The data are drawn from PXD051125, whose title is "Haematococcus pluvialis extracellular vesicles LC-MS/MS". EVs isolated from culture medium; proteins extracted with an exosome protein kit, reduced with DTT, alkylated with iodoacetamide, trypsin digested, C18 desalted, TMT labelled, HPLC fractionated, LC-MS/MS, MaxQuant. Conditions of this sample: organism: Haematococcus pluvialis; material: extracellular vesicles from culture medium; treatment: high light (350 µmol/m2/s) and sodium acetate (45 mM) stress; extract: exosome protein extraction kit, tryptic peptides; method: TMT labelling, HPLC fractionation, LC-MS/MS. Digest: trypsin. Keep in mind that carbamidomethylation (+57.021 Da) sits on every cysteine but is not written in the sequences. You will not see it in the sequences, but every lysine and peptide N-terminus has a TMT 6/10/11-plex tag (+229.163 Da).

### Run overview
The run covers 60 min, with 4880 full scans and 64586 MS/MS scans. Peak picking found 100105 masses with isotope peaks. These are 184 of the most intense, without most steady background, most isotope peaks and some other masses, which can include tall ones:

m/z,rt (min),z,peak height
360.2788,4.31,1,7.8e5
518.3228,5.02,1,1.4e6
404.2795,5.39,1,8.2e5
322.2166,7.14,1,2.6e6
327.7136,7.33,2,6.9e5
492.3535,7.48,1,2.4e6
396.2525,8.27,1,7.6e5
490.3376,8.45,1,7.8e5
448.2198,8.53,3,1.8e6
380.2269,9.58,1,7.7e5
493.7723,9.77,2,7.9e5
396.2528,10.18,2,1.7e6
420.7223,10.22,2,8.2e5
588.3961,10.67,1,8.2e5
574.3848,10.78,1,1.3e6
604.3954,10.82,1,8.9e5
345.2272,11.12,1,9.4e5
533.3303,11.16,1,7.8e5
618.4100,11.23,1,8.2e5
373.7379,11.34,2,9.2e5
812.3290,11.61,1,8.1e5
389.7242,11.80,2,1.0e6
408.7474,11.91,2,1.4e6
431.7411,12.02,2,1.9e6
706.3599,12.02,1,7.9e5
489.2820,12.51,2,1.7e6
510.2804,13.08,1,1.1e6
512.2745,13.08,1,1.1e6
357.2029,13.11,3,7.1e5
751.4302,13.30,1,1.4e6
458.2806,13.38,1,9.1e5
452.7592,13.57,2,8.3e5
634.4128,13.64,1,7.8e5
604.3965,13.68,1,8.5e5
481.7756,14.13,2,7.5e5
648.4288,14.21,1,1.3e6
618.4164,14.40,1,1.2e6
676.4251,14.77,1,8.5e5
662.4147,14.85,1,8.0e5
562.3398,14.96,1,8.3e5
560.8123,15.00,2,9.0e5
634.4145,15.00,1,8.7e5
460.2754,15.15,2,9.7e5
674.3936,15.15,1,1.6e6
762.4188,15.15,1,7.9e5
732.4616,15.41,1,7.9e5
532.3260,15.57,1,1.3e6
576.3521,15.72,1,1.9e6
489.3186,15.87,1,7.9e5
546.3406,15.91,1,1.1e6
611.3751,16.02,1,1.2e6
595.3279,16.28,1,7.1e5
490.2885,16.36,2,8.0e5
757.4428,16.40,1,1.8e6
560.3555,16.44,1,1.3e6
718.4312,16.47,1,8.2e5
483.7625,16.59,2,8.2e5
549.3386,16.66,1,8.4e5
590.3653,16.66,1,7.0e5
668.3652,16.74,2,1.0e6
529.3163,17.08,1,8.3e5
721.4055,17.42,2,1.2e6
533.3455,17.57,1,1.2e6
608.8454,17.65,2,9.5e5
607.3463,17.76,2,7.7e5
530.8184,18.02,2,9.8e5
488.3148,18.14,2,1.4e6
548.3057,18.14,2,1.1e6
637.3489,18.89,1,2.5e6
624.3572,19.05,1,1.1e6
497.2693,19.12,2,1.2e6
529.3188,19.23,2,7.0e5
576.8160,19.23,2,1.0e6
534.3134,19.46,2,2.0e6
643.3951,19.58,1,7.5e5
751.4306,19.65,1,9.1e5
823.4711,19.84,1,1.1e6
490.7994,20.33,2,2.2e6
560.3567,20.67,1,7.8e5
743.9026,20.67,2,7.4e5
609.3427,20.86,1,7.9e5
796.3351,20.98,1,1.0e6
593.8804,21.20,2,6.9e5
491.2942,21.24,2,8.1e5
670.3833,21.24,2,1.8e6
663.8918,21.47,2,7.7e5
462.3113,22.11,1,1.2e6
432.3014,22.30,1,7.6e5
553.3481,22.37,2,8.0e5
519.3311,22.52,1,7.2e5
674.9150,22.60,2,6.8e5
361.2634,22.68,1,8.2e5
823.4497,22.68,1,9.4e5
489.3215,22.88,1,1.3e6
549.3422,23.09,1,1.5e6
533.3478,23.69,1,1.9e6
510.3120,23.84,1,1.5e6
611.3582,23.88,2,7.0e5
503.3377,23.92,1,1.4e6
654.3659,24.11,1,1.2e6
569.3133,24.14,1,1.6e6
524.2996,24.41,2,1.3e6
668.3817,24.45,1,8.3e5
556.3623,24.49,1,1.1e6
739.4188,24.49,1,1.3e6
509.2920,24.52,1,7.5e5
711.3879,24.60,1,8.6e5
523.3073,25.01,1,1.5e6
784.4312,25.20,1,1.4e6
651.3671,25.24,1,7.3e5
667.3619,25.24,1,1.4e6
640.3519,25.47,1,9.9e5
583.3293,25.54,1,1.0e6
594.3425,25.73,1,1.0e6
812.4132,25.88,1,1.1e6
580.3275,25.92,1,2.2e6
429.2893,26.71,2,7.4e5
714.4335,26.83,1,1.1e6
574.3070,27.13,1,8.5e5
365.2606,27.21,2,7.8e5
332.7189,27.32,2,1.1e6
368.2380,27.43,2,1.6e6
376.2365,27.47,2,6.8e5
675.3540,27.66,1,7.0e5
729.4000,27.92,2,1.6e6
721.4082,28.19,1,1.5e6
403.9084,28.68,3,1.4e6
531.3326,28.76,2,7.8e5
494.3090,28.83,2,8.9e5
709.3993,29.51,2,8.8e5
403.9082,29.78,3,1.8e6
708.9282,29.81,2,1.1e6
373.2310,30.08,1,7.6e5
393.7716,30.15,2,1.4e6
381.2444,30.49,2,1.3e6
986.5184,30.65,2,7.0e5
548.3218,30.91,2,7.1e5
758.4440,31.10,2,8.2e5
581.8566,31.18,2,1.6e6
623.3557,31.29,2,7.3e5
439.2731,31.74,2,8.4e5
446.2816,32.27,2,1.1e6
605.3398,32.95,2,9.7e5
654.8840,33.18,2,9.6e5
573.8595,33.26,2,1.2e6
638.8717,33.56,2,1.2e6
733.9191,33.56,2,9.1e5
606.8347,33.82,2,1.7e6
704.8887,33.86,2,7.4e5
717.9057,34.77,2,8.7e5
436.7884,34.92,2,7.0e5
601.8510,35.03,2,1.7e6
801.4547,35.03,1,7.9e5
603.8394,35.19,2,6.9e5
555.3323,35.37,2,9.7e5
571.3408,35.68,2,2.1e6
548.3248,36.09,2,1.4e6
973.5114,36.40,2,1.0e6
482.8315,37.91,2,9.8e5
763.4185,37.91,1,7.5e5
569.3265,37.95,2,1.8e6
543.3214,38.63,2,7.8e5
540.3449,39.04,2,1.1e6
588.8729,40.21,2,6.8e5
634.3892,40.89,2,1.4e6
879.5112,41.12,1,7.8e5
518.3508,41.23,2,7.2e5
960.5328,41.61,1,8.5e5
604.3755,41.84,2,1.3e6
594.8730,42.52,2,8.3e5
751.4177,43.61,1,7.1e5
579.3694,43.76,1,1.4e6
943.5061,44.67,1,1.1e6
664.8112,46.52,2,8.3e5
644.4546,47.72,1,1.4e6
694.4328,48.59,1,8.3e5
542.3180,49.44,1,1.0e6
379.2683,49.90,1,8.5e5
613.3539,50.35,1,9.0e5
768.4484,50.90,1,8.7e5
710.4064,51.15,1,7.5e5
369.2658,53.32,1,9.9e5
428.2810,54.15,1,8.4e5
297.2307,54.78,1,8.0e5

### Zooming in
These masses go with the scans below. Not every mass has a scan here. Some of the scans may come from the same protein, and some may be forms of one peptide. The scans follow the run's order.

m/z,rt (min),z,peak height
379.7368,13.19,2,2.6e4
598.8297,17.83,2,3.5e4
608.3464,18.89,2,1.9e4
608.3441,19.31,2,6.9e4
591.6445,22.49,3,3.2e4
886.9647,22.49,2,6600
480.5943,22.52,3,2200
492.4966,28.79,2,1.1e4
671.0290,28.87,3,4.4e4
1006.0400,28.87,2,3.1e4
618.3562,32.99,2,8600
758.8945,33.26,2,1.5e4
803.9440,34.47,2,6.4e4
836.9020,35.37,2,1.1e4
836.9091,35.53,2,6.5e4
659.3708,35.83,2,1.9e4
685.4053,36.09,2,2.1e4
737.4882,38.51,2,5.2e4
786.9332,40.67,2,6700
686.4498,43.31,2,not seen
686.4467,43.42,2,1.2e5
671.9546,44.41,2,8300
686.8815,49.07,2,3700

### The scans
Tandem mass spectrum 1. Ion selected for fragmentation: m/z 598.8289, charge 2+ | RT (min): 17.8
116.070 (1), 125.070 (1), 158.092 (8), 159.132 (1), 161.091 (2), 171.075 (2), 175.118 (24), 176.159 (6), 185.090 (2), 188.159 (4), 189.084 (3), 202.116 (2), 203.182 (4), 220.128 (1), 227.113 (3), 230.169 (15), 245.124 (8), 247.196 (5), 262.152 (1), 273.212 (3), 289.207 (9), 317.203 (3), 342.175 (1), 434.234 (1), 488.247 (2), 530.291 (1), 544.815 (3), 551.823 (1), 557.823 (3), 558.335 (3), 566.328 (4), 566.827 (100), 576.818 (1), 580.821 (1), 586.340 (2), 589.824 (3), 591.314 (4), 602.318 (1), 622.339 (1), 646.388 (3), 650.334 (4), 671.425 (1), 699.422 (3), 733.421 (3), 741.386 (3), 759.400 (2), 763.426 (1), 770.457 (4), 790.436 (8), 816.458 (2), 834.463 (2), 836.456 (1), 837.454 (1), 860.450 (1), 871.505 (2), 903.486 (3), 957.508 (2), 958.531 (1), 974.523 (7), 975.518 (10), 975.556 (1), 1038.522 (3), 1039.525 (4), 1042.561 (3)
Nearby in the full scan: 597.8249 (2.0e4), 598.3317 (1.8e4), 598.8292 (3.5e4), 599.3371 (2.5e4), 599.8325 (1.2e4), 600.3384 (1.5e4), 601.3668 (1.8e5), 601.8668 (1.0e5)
Peak labels:
y1+: 175.118
y2+: 262.152
y4+: 434.234
y6+: 646.388
y7+: 733.421
b1+: 317.203
b4+: 650.334
b5+: 763.426
b6+: 834.463
y1-NH3+: 158.092
y2-NH3+: 245.124
y5-NH3+: 530.291
b4-CH4SO+: 586.340
b5-CH4SO+: 699.422
b6-CH4SO+: 770.457
b6-H2O+: 816.458
b7-CH4SO+: 871.505
a1+: 289.207
a4+: 622.339
p-CH4SO++: 566.827
p-H2O++: 589.824
intact tag: 230.169
Proposed peptide: SM(ox)SVLATSR (99%)
From: P-type Ca(2+) transporter (HaLaN_03654, A0A699YEU2, Haematococcus lacustris)

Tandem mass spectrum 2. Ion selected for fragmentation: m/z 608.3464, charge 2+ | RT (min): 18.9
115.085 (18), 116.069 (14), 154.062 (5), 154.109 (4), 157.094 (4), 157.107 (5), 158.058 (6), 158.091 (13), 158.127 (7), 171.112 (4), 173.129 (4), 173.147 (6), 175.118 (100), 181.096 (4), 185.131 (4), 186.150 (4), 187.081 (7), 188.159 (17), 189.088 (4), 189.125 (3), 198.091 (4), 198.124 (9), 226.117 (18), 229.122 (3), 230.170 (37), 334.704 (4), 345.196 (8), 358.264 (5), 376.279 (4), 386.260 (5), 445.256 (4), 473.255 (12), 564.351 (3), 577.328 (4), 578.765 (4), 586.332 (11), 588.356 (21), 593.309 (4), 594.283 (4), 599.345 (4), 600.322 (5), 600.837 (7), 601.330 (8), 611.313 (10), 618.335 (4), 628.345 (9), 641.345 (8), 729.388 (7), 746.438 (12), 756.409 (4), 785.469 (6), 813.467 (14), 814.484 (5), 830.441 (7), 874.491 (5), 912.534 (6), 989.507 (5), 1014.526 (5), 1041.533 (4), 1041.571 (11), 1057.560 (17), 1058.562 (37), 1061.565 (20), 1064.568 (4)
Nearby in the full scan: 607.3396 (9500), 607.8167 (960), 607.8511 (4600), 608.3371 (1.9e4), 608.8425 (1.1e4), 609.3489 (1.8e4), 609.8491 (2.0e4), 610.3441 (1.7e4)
Peak labels:
y1+: 175.118
y5+: 628.345
y6+: 729.388
y7+: 830.441
b2+: 386.260
b4+: 588.356
b6+: 813.467
b7+: 912.534
b8+: 1041.571
y1-H2O+: 157.107
y1-NH3+: 158.091
y5-NH3+: 611.313
a2+: 358.264
a6+: 785.469
p-H2O++: 599.345
intact tag: 230.170
Proposed peptide: GVTTPQVER (98%)
From: non-specific serine/threonine protein kinase (HaLaN_14656, A0A699Z726, Haematococcus lacustris)

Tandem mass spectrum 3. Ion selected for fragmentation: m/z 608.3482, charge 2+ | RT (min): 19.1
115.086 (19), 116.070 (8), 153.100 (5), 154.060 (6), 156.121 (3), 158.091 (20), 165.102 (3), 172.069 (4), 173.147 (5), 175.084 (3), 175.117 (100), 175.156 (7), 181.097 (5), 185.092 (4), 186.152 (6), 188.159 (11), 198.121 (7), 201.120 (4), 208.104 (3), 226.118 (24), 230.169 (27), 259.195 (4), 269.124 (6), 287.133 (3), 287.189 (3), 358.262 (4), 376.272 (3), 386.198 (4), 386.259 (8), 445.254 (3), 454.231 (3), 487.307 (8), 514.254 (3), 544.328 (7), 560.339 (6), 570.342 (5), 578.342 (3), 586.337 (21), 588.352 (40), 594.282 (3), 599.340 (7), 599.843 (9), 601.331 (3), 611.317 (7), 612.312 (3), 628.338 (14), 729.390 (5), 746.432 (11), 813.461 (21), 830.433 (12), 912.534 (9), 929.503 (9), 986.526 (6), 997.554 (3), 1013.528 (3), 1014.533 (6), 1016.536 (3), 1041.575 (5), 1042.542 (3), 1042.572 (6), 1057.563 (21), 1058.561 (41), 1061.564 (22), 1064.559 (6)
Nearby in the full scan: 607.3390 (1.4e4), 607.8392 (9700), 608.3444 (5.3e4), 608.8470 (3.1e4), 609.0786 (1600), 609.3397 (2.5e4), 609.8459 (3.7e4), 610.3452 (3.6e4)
Same precursor as scan 2 and at about the same time. The peaks in common include scan 2's b4+, b6+, b7+, b8+, y1+, y5+, y6+ and y7+.
Peak labels:
y1+: 175.117
y5+: 628.338
y6+: 729.390
y7+: 830.433
y8+: 929.503
b1+: 287.189
b2+: 386.259
b3+: 487.307
b4+: 588.352
b6+: 813.461
b7+: 912.534
b8+: 1041.575
y1-NH3+: 158.091
y2-NH3+: 287.133
y3-NH3+: 386.198
y4-NH3+: 514.254
y5-NH3+: 611.317
b4-H2O+: 570.342
a1+: 259.195
a2+: 358.262
p-H2O++: 599.340
internal PQ-CO: 198.121
internal PQ: 226.118
internal PQVE: 454.231
intact tag: 230.169
p-H2O++ iso1: 599.843
b8+ iso1: 1042.572
Proposed peptide: GVTTPQVER (99%)
From: non-specific serine/threonine protein kinase (HaLaN_14656, A0A699Z726, Haematococcus lacustris)

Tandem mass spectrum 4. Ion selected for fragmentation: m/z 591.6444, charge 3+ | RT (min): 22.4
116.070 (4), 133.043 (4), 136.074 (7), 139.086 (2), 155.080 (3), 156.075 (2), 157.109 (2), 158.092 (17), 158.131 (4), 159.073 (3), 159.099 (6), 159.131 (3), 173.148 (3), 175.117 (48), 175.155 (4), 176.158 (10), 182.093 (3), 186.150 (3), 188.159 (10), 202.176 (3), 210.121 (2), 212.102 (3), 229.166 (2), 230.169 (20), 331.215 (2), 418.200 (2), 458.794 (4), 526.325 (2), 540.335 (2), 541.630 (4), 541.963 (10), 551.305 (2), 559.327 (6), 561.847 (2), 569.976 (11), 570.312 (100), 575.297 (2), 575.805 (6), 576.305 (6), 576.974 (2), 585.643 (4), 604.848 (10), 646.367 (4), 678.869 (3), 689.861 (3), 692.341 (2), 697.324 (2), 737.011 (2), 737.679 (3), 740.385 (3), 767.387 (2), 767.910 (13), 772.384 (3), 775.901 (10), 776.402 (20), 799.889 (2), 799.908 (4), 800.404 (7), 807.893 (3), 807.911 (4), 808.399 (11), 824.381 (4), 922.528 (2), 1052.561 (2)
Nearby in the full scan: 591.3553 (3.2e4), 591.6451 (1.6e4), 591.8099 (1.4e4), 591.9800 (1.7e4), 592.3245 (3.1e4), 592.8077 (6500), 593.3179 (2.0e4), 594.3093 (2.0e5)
Peak labels:
y1+: 175.117
y3+: 418.200
b1+: 331.215
b3+: 559.327
b4++: 458.794
b5++: 540.335
b6++: 604.848
b9++: 799.908
y1-H2O+: 157.109
y1-NH3+: 158.092
p-CH4SO+++: 570.312
p-H2O+++: 585.643
imm Y: 136.074
intact tag: 230.169
b9++ iso1: 800.404
Proposed peptide: TLDKYEM(ox)QDR (99%)
From: non-specific serine/threonine protein kinase (HaLaN_14656, A0A699Z726, Haematococcus lacustris)

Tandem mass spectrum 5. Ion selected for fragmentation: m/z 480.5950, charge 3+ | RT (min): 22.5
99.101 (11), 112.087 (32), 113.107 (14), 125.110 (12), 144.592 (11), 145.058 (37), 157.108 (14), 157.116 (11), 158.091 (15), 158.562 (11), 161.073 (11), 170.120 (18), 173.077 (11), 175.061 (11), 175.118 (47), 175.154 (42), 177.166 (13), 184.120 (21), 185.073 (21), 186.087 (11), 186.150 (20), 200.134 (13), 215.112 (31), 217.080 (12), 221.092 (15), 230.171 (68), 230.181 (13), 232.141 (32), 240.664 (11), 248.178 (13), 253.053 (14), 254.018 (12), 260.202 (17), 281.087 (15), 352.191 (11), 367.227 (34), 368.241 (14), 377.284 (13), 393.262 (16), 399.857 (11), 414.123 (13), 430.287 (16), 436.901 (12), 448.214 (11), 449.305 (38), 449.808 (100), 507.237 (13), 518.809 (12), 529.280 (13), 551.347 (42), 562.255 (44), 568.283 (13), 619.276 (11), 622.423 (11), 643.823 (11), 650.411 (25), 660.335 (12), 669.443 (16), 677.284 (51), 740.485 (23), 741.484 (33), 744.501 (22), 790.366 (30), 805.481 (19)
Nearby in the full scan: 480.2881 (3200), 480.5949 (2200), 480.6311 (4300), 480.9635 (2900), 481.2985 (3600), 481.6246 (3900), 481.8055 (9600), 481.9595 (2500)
Peak labels:
y1+: 175.118
y2+: 232.141
y4+: 448.214
y6+: 562.255
y7+: 677.284
y8+: 790.366
b1+: 367.227
b1++: 184.120
b2++: 240.664
b3+: 551.347
b4+: 650.411
y1-H2O+: 157.108
y1-NH3+: 158.091
y2-NH3+: 215.112
a4+: 622.423
imm R-NH3: 112.087
intact tag: 230.171
Proposed peptide: HLAVIDGGSEGR (99%)
From: 1-phosphatidylinositol 4-kinase (HaLaN_22904, A0A6A0A0V8, Haematococcus lacustris)

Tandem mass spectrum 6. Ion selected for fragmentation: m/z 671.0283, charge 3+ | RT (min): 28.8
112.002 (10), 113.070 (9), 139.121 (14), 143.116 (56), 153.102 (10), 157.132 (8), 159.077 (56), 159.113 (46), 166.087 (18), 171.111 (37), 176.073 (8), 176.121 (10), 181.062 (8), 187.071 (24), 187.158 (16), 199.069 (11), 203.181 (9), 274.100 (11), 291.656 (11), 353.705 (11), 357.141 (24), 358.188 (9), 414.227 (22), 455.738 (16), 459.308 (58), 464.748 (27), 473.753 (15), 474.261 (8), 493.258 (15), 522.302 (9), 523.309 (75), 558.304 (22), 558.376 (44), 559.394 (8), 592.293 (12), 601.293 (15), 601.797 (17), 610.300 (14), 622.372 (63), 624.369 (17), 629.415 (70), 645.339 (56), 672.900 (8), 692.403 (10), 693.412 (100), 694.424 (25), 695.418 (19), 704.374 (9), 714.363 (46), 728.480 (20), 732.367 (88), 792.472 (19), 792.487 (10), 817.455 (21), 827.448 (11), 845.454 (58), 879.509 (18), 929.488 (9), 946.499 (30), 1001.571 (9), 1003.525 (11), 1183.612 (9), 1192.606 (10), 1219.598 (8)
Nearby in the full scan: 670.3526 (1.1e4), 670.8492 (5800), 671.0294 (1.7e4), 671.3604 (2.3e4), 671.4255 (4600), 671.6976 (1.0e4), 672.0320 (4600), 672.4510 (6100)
Peak labels:
y2+: 523.309
y3+: 622.372
y4+: 693.412
y5+: 792.487
y6+: 879.509
b3+: 558.304
b4+: 645.339
b5+: 732.367
b6+: 845.454
b7+: 946.499
b8+: 1003.525
b10+: 1219.598
y2-CH4SO+: 459.308
y3-CH4SO+: 558.376
y4-CH4SO+: 629.415
y5-CH4SO+: 728.480
b5-H2O+: 714.363
b6-H2O+: 827.448
b7-NH3+: 929.488
a5+: 704.374
a6+: 817.455
internal GES: 274.100
Proposed peptide: AEQSSLTGESVAVM(ox)K (99%)
From: P-type Ca(2+) transporter (HaLaN_03654, A0A699YEU2, Haematococcus lacustris)

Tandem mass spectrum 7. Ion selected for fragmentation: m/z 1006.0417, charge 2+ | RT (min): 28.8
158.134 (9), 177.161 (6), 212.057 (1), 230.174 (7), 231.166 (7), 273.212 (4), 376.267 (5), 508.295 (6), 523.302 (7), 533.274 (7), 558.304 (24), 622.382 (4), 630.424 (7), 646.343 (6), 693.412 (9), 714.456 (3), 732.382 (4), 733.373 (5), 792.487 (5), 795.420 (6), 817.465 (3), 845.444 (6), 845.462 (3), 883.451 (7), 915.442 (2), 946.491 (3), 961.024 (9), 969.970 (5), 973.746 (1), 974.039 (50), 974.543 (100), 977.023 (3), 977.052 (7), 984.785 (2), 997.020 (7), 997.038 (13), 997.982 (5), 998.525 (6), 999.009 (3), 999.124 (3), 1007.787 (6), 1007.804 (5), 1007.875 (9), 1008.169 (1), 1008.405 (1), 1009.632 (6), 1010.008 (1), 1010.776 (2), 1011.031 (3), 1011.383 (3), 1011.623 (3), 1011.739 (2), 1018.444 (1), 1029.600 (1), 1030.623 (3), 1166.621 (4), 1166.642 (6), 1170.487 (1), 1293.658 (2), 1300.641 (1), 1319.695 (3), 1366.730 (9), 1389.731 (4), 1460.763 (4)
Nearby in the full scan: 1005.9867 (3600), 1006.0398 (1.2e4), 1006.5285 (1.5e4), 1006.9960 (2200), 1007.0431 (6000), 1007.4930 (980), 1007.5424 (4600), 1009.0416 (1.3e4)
Same neutral mass as scan 6, in a different charge state and at about the same time. Shared peaks include scan 6's b3+, b5+, b6+, b7+, y2+, y3+, y4+ and y5+.
Peak labels:
y1+: 376.267
y2+: 523.302
y3+: 622.382
y4+: 693.412
y5+: 792.487
y9+: 1166.621
y11+: 1366.730
b3+: 558.304
b5+: 732.382
b6+: 845.462
b7+: 946.491
b12+: 1389.731
b11-H2O+: 1300.641
a1+: 273.212
p-CH4SO++: 974.039
p-H2O++: 997.038
p-CH4SO++ iso1: 974.543
Proposed peptide: AEQSSLTGESVAVM(ox)K (99%)
From: P-type Ca(2+) transporter (HaLaN_03654, A0A699YEU2, Haematococcus lacustris)

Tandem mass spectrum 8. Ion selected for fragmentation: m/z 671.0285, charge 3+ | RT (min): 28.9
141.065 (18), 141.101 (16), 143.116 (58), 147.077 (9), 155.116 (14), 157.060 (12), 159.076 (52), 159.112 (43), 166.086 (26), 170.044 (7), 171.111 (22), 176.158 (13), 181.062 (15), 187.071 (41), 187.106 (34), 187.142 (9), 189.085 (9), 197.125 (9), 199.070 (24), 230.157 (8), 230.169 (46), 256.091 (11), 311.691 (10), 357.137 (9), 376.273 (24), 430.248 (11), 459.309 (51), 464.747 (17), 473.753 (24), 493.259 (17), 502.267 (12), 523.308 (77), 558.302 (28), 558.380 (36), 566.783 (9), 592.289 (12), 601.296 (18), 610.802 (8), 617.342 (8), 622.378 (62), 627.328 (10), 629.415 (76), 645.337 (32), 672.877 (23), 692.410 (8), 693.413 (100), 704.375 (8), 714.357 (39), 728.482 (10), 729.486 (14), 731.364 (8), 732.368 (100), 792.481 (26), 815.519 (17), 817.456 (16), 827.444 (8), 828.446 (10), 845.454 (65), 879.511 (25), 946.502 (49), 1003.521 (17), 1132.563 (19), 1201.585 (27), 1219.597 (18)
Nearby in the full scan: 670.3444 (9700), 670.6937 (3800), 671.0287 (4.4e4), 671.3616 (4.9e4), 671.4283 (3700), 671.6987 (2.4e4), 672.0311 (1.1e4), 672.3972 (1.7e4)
The same precursor as scan 6 and at about the same time. Recurring here: scan 6's b7+, b8+, b10+, y2+, y3+, y4+, y5+ and y6+.
Peak labels:
y1+: 376.273
y2+: 523.308
y3+: 622.378
y3++: 311.691
y4+: 693.413
y5+: 792.481
y6+: 879.511
b2+: 430.248
b3+: 558.302
b4+: 645.337
b5+: 732.368
b6+: 845.454
b7+: 946.502
b8+: 1003.521
b9+: 1132.563
b10+: 1219.597
y2-CH4SO+: 459.309
y3-CH4SO+: 558.380
y4-CH4SO+: 629.415
y5-CH4SO+: 728.482
y6-CH4SO+: 815.519
b4-H2O+: 627.328
b5-H2O+: 714.357
b6-H2O+: 827.444
b10-H2O+: 1201.585
a4+: 617.342
a5+: 704.375
a6+: 817.456
internal TG-H2O: 141.065
internal VA-CO: 143.116
internal TG: 159.076
internal SV-CO: 159.112
internal VA: 171.111
internal GE: 187.071
internal SV: 187.106
intact tag: 230.169
Proposed peptide: AEQSSLTGESVAVM(ox)K (99%)
From: P-type Ca(2+) transporter (HaLaN_03654, A0A699YEU2, Haematococcus lacustris)

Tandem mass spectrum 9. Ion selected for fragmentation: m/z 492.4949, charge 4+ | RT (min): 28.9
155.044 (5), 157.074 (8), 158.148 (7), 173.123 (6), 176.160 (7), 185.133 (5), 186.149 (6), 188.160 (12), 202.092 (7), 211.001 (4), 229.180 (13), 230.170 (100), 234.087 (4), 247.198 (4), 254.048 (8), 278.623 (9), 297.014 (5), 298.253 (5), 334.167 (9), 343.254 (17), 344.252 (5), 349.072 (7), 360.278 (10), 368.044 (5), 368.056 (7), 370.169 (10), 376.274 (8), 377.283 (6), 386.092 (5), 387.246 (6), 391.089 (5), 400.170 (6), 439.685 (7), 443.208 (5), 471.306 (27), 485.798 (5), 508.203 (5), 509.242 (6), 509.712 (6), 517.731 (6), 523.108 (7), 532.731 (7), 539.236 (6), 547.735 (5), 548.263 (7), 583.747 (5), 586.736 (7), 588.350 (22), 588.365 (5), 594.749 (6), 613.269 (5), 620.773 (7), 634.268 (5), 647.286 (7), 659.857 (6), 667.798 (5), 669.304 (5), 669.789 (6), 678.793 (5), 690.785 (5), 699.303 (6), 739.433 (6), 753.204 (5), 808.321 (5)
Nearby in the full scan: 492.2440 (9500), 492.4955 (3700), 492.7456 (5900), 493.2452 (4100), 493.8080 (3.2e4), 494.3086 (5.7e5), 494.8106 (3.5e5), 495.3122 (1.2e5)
Peak labels: no assignments
Proposed peptide: none found

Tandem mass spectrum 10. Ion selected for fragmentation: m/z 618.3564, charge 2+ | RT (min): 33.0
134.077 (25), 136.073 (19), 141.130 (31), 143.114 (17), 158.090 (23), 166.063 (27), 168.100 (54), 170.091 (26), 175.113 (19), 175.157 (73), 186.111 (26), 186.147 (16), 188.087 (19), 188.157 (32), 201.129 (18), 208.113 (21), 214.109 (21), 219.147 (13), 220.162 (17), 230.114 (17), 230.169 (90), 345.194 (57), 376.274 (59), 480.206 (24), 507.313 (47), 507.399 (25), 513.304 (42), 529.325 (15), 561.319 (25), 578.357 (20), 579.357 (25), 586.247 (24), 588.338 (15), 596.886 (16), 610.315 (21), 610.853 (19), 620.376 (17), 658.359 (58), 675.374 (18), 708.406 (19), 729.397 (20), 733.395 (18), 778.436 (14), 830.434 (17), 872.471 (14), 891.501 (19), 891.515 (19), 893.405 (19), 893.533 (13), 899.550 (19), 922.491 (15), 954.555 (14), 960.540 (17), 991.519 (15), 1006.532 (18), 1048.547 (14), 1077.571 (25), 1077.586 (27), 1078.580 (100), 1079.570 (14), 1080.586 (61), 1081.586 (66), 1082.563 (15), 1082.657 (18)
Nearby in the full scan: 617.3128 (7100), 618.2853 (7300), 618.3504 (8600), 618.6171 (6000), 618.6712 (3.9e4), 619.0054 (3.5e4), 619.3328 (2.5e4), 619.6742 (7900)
Peak labels:
y1+: 376.274
y2+: 507.313
y3+: 578.357
y6+: 891.515
b1+: 345.194
b3+: 529.325
b4+: 658.359
b5+: 729.397
y3-NH3+: 561.319
intact tag: 230.169
Proposed peptide: DALEAMK (95%)
From: 3-hydroxyisobutyryl-CoA hydrolase (HaLaN_28869, A0A6A0ABJ1, Haematococcus lacustris)

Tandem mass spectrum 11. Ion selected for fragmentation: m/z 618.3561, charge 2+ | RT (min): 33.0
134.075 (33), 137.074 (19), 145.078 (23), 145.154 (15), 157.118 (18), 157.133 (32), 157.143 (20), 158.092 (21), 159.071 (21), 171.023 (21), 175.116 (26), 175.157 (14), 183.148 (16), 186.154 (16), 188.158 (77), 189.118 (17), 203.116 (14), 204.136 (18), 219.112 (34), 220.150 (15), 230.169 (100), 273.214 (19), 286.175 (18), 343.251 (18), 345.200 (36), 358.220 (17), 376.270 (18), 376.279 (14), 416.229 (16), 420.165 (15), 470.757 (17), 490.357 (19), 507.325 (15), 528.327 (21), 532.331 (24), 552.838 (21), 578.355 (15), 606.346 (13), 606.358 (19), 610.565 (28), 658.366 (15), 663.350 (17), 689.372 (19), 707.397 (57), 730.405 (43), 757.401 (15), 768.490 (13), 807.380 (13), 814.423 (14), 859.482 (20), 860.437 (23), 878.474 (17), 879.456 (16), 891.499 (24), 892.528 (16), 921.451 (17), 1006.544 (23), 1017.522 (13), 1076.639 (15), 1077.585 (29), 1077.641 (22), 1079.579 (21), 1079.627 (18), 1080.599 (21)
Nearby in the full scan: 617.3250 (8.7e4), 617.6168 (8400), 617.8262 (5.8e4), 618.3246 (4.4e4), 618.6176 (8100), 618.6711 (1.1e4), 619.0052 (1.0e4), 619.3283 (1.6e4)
The same precursor as scan 10 and at about the same time. Shared peaks include scan 10's b1+, b4+, y1+, y2+ and y3+.
Peak labels:
y1+: 376.279
y2+: 507.325
y3+: 578.355
y4+: 707.397
b1+: 345.200
b2+: 416.229
b4+: 658.366
b6+: 860.437
y4-H2O+: 689.372
Proposed peptide: DALEAMK (90%)
From: 3-hydroxyisobutyryl-CoA hydrolase (HaLaN_28869, A0A6A0ABJ1, Haematococcus lacustris)

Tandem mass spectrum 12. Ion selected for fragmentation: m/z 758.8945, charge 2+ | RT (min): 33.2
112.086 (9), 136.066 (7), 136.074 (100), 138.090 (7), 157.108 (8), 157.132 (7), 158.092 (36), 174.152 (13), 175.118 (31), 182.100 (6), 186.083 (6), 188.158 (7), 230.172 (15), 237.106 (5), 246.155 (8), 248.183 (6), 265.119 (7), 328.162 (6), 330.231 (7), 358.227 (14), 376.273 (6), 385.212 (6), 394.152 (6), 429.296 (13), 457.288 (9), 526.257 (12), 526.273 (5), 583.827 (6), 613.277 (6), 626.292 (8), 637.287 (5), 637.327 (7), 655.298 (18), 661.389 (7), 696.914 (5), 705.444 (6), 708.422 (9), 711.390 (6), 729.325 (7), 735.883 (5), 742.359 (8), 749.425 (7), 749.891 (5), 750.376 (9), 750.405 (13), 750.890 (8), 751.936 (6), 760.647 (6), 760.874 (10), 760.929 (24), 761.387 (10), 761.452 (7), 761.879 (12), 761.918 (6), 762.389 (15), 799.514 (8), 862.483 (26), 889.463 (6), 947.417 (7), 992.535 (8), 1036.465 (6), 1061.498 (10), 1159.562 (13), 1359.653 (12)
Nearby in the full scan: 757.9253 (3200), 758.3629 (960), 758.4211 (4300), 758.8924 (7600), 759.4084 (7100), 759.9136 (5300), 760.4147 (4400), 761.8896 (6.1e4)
Peak labels:
y1+: 175.118
y4+: 526.257
y5+: 655.298
y5++: 328.162
y7+: 947.417
y9+: 1159.562
b1+: 358.227
b2+: 457.288
b5+: 862.483
y1-H2O+: 157.108
y1-NH3+: 158.092
y5-H2O+: 637.287
a1+: 330.231
a2+: 429.296
p-H2O++: 749.891
p-NH3++: 750.376
internal YT: 265.119
imm R-NH3: 112.086
imm Y: 136.074
Proposed peptide: QVLYEEYTSR (99%)
From: Alpha/beta-hydrolase (HaLaN_08206, A0A699ZAK4, Haematococcus lacustris)

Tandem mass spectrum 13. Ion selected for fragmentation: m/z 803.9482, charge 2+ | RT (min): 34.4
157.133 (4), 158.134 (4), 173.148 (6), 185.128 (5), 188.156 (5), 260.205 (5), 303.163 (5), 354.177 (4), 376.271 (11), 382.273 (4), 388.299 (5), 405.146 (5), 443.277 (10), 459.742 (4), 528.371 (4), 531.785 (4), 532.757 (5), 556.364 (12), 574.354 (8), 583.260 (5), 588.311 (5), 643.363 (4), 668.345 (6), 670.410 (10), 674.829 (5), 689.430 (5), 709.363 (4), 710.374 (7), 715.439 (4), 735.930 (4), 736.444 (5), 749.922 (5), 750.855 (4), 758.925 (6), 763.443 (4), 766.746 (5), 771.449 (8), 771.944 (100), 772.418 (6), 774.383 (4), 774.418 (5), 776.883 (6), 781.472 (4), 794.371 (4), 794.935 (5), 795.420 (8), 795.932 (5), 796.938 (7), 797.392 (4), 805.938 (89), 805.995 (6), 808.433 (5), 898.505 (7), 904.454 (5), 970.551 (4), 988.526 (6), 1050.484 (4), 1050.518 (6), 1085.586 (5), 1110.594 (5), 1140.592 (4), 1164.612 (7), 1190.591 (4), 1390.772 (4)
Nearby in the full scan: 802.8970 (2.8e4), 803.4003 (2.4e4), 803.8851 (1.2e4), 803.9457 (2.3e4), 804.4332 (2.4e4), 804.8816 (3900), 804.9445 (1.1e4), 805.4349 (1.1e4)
Peak labels:
y1+: 376.271
y4+: 709.363
y5+: 808.433
y8+: 1164.612
b2+: 443.277
b3+: 556.364
b4+: 670.410
b6+: 898.505
a3+: 528.371
p-CH4SO++: 771.944
p-H2O++: 794.935
p-NH3++: 795.420
Proposed peptide: NVINEVADM(ox)K (99%)
From: Brix domain-containing protein (HaLaN_17609, A0A699ZEB5, Haematococcus lacustris)

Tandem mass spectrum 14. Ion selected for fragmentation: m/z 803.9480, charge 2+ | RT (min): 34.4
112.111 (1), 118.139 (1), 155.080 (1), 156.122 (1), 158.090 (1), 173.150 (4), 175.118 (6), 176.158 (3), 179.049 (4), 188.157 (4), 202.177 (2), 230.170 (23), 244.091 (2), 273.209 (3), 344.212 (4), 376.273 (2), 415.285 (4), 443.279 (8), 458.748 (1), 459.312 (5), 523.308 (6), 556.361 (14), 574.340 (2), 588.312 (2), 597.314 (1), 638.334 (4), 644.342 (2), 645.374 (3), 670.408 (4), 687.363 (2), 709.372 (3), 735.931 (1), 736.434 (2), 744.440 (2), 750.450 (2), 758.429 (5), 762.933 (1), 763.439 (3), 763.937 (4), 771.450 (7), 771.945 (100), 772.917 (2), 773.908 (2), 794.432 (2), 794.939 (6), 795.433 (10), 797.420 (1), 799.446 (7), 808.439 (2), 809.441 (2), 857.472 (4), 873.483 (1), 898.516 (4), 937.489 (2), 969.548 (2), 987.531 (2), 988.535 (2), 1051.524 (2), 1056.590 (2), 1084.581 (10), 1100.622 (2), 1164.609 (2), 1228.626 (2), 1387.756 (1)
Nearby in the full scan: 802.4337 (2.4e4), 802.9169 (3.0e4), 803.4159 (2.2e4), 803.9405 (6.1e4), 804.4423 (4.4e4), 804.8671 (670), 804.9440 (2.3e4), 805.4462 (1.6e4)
The same precursor as scan 13 and at about the same time. Recurring here: scan 13's b2+, b3+, b4+, b6+, y1+, y4+, y5+ and y8+.
Peak labels:
y1+: 376.273
y2+: 523.308
y3+: 638.334
y4+: 709.372
y5+: 808.439
y6+: 937.489
y7+: 1051.524
y8+: 1164.609
b1+: 344.212
b2+: 443.279
b3+: 556.361
b4+: 670.408
b5+: 799.446
b6+: 898.516
b7+: 969.548
b8+: 1084.581
y2-CH4SO+: 459.312
y3-CH4SO+: 574.340
y4-CH4SO+: 645.374
y5-CH4SO+: 744.440
y6-CH4SO+: 873.483
y7-CH4SO+: 987.531
a2+: 415.285
a5+: 771.450
a8+: 1056.590
p-CH4SO++: 771.945
p-H2O++: 794.939
p-NH3++: 795.433
intact tag: 230.170
y7-CH4SO+ iso1: 988.535
Proposed peptide: NVINEVADM(ox)K (99%)
From: Brix domain-containing protein (HaLaN_17609, A0A699ZEB5, Haematococcus lacustris)

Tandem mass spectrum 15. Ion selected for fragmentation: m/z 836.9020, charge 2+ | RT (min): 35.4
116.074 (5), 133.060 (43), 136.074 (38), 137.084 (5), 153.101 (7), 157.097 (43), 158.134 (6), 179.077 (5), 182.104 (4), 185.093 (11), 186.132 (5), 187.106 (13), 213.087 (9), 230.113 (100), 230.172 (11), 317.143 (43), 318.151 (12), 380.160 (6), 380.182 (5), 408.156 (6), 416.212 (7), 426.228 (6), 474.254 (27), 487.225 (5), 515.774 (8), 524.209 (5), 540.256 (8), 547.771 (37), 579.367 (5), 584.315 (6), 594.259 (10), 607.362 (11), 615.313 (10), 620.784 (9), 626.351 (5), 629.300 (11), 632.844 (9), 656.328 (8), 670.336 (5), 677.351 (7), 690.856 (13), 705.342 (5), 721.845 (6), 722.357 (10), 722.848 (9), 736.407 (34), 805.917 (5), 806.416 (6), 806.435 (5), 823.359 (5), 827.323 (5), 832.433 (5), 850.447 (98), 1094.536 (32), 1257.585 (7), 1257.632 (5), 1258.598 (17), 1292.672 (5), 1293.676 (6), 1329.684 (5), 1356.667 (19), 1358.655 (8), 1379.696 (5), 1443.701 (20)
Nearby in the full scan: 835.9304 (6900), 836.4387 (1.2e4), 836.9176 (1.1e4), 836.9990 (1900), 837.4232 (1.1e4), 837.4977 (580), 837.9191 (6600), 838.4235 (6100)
Peak labels:
y1+: 133.060
y2+: 230.113
y3+: 317.143
y4+: 416.212
y7+: 823.359
b3+: 607.362
b4+: 736.407
b5+: 850.447
b7+: 1094.536
b8+: 1257.585
b9+: 1356.667
b10+: 1443.701
y2-NH3+: 213.087
b5-H2O+: 832.433
b9-CH4SO+: 1292.672
b10-CH4SO+: 1379.696
a3+: 579.367
internal SP-CO: 157.097
internal SP: 185.093
internal VS: 187.106
internal PM(ox)Y: 408.156
internal PM(ox)YVS: 594.259
imm Y: 136.074
b9-CH4SO+ iso1: 1293.676
Proposed peptide: TLYENPM(ox)YVSPN (99%)
From: Brix domain-containing protein (HaLaN_17609, A0A699ZEB5, Haematococcus lacustris)

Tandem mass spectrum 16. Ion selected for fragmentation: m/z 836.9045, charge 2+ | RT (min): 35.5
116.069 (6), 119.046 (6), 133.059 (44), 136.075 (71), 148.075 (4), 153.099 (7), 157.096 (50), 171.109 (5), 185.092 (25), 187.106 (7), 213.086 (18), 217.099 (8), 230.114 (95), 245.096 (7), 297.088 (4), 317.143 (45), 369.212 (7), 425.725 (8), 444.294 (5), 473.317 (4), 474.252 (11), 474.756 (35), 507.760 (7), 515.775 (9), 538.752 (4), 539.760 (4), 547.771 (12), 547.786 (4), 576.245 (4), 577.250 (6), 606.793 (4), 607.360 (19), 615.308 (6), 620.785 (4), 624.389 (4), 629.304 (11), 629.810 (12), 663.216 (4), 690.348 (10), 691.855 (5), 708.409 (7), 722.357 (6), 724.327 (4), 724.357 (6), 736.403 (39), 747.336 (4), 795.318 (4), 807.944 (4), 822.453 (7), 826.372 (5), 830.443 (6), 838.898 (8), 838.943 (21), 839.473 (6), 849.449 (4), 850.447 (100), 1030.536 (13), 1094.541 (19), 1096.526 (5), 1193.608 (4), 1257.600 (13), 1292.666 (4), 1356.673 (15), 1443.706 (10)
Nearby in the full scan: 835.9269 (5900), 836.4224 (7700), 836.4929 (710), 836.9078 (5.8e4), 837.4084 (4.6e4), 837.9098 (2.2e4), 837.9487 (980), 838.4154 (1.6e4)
The same precursor as scan 15 and at about the same time. Recurring here: scan 15's b5+, b7+, b8+, b9+, b10+, y1+, y2+ and y3+.
Peak labels:
y1+: 133.059
y2+: 230.114
y3+: 317.143
b2+: 444.294
b3+: 607.360
b4+: 736.403
b5+: 850.447
b7+: 1094.541
b8+: 1257.600
b9+: 1356.673
b10+: 1443.706
y2-NH3+: 213.086
b7-CH4SO+: 1030.536
b9-CH4SO+: 1292.666
a4+: 708.409
a5+: 822.453
internal SP-CO: 157.096
internal SP: 185.092
internal VS: 187.106
internal PM(ox)-CO: 217.099
internal PM(ox): 245.096
imm Y: 136.075
Proposed peptide: TLYENPM(ox)YVSPN (99%)
From: Brix domain-containing protein (HaLaN_17609, A0A699ZEB5, Haematococcus lacustris)

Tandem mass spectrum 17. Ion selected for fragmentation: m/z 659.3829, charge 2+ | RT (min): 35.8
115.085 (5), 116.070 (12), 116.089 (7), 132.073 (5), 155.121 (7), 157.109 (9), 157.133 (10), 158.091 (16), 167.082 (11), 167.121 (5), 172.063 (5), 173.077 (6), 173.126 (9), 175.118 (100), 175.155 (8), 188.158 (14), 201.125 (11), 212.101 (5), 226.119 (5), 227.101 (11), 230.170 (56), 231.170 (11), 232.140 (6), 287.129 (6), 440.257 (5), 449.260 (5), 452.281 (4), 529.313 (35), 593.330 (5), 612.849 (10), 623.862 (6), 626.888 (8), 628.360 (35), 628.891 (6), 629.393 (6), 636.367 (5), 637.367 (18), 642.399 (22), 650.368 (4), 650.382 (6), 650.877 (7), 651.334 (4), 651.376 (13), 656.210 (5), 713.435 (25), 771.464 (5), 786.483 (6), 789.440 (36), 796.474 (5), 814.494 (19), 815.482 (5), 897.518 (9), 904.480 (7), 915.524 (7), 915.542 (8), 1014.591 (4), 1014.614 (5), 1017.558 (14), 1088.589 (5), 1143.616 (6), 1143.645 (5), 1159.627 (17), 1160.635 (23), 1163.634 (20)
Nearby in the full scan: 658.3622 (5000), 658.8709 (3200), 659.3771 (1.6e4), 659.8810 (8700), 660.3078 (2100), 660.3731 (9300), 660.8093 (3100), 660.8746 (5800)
Peak labels:
y1+: 175.118
y7+: 789.440
y8+: 904.480
y9+: 1017.558
b3+: 529.313
b4+: 642.399
b5+: 713.435
b6+: 814.494
b7+: 915.542
b8+: 1014.614
b9+: 1143.645
y1-H2O+: 157.109
y1-NH3+: 158.091
b6-H2O+: 796.474
b7-H2O+: 897.518
p-H2O++: 650.382
p-NH3++: 650.877
internal TV: 201.125
intact tag: 230.170
Proposed peptide: ALDLATTVER (99%)
From: non-specific serine/threonine protein kinase (HaLaN_14656, A0A699Z726, Haematococcus lacustris)

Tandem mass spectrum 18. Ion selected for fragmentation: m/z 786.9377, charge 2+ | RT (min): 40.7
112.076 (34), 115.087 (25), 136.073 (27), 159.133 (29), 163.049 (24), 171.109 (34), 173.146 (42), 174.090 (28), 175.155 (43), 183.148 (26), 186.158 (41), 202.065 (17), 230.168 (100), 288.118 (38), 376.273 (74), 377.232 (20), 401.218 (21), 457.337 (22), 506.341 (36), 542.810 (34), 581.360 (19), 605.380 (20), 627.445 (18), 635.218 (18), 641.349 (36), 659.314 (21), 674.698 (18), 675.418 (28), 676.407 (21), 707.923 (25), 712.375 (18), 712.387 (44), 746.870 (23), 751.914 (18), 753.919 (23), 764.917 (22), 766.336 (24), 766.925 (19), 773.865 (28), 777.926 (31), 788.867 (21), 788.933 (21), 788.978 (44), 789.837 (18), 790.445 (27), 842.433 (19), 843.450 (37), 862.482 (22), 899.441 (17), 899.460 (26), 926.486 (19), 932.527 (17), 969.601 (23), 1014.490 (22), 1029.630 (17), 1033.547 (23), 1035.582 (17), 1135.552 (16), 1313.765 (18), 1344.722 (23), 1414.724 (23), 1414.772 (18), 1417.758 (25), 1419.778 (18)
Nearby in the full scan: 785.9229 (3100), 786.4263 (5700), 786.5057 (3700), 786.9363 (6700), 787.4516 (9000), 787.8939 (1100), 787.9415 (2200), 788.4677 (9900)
Peak labels:
y1+: 376.273
y4+: 675.418
y5+: 790.445
y7+: 932.527
y8+: 1033.547
b1+: 377.232
b3+: 641.349
b4+: 712.387
p-H2O++: 777.926
imm Y: 136.073
intact tag: 230.168
Proposed peptide: FYTAADDALK (99%)
From: Hydroxyproline O-arabinosyltransferase-like domain-containing protein (HaLaN_16946, A0A699ZMD0, Haematococcus lacustris)

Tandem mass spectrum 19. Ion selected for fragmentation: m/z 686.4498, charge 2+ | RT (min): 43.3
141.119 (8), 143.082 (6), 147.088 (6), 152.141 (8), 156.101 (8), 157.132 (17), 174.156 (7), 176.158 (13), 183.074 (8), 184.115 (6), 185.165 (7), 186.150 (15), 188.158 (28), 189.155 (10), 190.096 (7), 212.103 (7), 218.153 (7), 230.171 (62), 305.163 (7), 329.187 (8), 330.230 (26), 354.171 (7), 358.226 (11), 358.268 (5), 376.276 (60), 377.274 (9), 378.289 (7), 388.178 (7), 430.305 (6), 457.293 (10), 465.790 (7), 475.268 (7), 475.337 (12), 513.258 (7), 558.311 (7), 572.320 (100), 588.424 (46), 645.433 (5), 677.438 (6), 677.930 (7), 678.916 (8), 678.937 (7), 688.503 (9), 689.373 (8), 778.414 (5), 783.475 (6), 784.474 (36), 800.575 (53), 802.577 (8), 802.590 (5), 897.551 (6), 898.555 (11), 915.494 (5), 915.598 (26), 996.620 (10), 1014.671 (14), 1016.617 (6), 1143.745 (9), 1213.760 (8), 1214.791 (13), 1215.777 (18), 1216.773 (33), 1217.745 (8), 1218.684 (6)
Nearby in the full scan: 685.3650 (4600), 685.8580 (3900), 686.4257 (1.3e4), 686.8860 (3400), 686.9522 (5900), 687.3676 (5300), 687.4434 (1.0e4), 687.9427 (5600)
Peak labels:
y1+: 376.276
y2+: 475.337
y3+: 588.424
y5+: 800.575
y6+: 915.598
y7+: 1014.671
b1+: 358.226
b2+: 457.293
b3+: 572.320
b5+: 784.474
b6+: 897.551
b7+: 996.620
a1+: 330.230
p-H2O++: 677.438
p-NH3++: 677.930
Proposed peptide: QVDLVLVK (99%)
From: Vacuolar ATP synthase subunit E (HaLaN_03056, A0A699YFB6, Haematococcus lacustris)

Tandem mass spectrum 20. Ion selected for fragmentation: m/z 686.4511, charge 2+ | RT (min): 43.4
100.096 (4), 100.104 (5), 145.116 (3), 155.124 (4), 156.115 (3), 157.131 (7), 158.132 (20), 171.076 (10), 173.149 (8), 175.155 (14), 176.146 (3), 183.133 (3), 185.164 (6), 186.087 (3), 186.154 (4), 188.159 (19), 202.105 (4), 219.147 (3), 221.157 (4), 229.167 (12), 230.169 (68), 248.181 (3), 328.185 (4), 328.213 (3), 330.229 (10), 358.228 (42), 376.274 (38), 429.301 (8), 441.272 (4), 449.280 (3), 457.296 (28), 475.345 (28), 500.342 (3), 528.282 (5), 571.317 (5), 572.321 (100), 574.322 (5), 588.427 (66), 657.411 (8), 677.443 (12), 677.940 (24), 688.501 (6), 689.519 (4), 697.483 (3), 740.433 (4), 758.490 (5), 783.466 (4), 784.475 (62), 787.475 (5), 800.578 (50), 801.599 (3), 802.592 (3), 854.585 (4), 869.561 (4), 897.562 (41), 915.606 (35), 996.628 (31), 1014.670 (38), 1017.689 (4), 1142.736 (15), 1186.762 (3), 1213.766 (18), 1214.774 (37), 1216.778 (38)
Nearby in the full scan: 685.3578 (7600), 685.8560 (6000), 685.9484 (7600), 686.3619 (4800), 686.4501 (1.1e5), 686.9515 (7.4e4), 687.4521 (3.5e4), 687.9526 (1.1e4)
The same precursor as scan 19 and at about the same time. Shared peaks include scan 19's b6+, b7+, y1+, y2+, y3+, y5+, y6+ and y7+.
Peak labels:
y1+: 376.274
y2+: 475.345
y3+: 588.427
y5+: 800.578
y6+: 915.606
y7+: 1014.670
b1+: 358.228
b2+: 457.296
b3+: 572.321
b5+: 784.475
b6+: 897.562
b7+: 996.628
a2+: 429.301
a6+: 869.561
p-H2O++: 677.443
p-NH3++: 677.940
internal VDL: 328.185
internal DLVL: 441.272
intact tag: 230.169
Proposed peptide: QVDLVLVK (98%)
From: Vacuolar ATP synthase subunit E (HaLaN_03056, A0A699YFB6, Haematococcus lacustris)

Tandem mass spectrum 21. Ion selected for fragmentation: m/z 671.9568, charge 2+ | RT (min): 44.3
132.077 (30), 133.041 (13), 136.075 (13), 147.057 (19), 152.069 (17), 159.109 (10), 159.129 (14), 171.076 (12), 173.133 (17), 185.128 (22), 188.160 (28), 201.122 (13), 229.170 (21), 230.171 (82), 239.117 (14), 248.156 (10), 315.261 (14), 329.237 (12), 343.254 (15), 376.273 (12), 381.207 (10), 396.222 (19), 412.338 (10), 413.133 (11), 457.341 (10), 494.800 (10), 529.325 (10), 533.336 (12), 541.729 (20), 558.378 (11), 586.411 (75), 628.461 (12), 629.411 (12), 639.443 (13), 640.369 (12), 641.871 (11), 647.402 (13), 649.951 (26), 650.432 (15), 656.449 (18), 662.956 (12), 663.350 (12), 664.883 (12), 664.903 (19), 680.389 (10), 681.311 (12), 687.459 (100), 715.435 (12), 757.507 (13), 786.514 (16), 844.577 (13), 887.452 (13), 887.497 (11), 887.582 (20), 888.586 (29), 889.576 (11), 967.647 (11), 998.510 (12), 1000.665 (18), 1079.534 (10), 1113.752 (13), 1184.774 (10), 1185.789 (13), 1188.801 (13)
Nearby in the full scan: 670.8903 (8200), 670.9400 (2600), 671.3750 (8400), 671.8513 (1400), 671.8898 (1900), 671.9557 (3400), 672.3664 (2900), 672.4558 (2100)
Peak labels:
y1+: 376.273
y3+: 586.411
y4+: 687.459
y5+: 786.514
y6+: 887.582
y7+: 1000.665
b1+: 343.254
b4+: 656.449
b5+: 757.507
b7+: 967.647
a1+: 315.261
a4+: 628.461
p-H2O++: 662.956
intact tag: 230.171
Proposed peptide: LLTVTPIK (99%)
From: non-specific serine/threonine protein kinase (HaLaN_14656, A0A699Z726, Haematococcus lacustris)

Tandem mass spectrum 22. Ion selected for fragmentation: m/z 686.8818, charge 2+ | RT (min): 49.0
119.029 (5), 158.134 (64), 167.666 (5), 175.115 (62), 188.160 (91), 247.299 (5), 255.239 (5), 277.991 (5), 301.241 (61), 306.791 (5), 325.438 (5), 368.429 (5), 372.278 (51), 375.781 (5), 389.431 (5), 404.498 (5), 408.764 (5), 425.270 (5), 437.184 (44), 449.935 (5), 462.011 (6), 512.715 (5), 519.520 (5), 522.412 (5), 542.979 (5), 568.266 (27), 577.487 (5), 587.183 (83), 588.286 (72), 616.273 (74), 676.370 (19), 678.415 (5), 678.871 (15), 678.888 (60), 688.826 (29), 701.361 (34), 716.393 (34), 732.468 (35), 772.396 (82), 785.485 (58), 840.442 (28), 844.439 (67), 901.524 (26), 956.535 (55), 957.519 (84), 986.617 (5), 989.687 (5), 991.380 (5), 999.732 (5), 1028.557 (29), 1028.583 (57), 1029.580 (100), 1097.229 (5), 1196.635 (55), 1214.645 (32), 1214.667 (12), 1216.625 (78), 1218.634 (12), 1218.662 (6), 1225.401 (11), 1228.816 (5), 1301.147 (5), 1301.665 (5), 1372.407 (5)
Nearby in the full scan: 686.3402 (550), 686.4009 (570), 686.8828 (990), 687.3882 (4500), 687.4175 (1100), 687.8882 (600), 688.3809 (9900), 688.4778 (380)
Peak labels:
y7+: 785.485
y9+: 957.519
y10+: 1028.583
b4+: 588.286
b5+: 701.361
b6+: 772.396
b8+: 956.535
Proposed peptide: DAGDLAALLER (99%)
From: Ubiquitin-like domain-containing protein (HaLaN_11931, A0A699YZD8, Haematococcus lacustris)

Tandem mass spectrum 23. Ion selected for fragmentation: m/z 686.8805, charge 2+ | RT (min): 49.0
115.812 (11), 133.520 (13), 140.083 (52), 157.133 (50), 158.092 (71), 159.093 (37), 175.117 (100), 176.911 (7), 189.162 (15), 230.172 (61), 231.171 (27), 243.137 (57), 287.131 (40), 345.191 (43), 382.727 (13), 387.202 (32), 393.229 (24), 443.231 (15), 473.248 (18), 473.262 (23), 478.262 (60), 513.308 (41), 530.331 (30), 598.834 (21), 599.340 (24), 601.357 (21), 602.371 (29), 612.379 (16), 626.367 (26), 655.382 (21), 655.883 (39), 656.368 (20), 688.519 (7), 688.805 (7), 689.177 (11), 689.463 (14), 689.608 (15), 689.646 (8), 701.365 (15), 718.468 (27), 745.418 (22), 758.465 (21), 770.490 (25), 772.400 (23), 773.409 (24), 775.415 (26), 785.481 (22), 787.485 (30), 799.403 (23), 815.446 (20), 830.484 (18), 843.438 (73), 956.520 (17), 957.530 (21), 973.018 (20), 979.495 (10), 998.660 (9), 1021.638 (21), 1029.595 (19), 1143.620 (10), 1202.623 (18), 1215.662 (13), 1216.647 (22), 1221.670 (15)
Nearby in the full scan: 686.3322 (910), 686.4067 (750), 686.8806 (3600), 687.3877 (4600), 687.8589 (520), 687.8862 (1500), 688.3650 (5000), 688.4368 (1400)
Same precursor as scan 22 and at about the same time. The peaks in common include that scan's b5+, b6+, b8+, y7+ and y9+.
Peak labels:
y1+: 175.117
y4+: 530.331
y5+: 601.357
y7+: 785.481
y9+: 957.530
b1+: 345.191
b3+: 473.262
b5+: 701.365
b6+: 772.400
b7+: 843.438
b8+: 956.520
y1-NH3+: 158.092
y2-NH3+: 287.131
y4-NH3+: 513.308
y6-NH3+: 655.382
a7+: 815.446
Proposed peptide: DAGDLAALLER (99%)
From: Ubiquitin-like domain-containing protein (HaLaN_11931, A0A699YZD8, Haematococcus lacustris)

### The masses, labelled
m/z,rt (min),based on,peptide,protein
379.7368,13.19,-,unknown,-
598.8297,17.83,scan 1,SM(ox)SVLATSR,P-type Ca(2+) transporter (A0A699YEU2)
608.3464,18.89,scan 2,GVTTPQVER,non-specific serine/threonine protein kinase (A0A699Z726)
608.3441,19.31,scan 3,GVTTPQVER,non-specific serine/threonine protein kinase (A0A699Z726)
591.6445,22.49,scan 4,TLDKYEM(ox)QDR,non-specific serine/threonine protein kinase (A0A699Z726)
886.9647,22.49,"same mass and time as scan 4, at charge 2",TLDKYEM(ox)QDR,non-specific serine/threonine protein kinase (A0A699Z726)
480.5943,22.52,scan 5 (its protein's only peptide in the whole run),HLAVIDGGSEGR,1-phosphatidylinositol 4-kinase (A0A6A0A0V8) (rests on one peptide)
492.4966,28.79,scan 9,unknown,-
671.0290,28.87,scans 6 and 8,AEQSSLTGESVAVM(ox)K,P-type Ca(2+) transporter (A0A699YEU2)
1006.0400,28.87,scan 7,AEQSSLTGESVAVM(ox)K,P-type Ca(2+) transporter (A0A699YEU2)
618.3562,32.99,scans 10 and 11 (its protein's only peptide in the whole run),DALEAMK,3-hydroxyisobutyryl-CoA hydrolase (A0A6A0ABJ1) (rests on one peptide)
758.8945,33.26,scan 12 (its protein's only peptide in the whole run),QVLYEEYTSR,Alpha/beta-hydrolase (A0A699ZAK4) (rests on one peptide)
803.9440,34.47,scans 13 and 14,NVINEVADM(ox)K,Brix domain-containing protein (A0A699ZEB5)
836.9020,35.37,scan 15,TLYENPM(ox)YVSPN,Brix domain-containing protein (A0A699ZEB5)
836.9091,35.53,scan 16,TLYENPM(ox)YVSPN,Brix domain-containing protein (A0A699ZEB5)
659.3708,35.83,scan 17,ALDLATTVER,non-specific serine/threonine protein kinase (A0A699Z726)
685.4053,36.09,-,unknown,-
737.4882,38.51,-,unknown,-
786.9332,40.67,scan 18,FYTAADDALK,Hydroxyproline O-arabinosyltransferase-like domain-containing protein (A0A699ZMD0)
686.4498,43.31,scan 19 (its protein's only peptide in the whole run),QVDLVLVK,Vacuolar ATP synthase subunit E (A0A699YFB6) (rests on one peptide)
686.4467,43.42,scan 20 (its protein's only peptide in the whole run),QVDLVLVK,Vacuolar ATP synthase subunit E (A0A699YFB6) (rests on one peptide)
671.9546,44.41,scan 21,LLTVTPIK,non-specific serine/threonine protein kinase (A0A699Z726)
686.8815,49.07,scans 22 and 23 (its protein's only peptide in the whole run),DAGDLAALLER,Ubiquitin-like domain-containing protein (A0A699YZD8) (rests on one peptide)

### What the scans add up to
- Scans 1, 6, 7 and 8: 2 peptides of P-type Ca(2+) transporter (HaLaN_03654, A0A699YEU2, Haematococcus lacustris). These scans cover residues 182-196 and 551-559 of its 1024 residues.
- Scans 2, 3, 4, 17 and 21: 4 peptides of non-specific serine/threonine protein kinase (HaLaN_14656, A0A699Z726, Haematococcus lacustris). These scans cover residues 102-109, 189-198, 779-788 and 900-908 of its 1054 residues.
- Scans 13, 14, 15 and 16: 2 peptides of Brix domain-containing protein (HaLaN_17609, A0A699ZEB5, Haematococcus lacustris). These scans cover residues 94-103 and 254-265 of its 317 residues.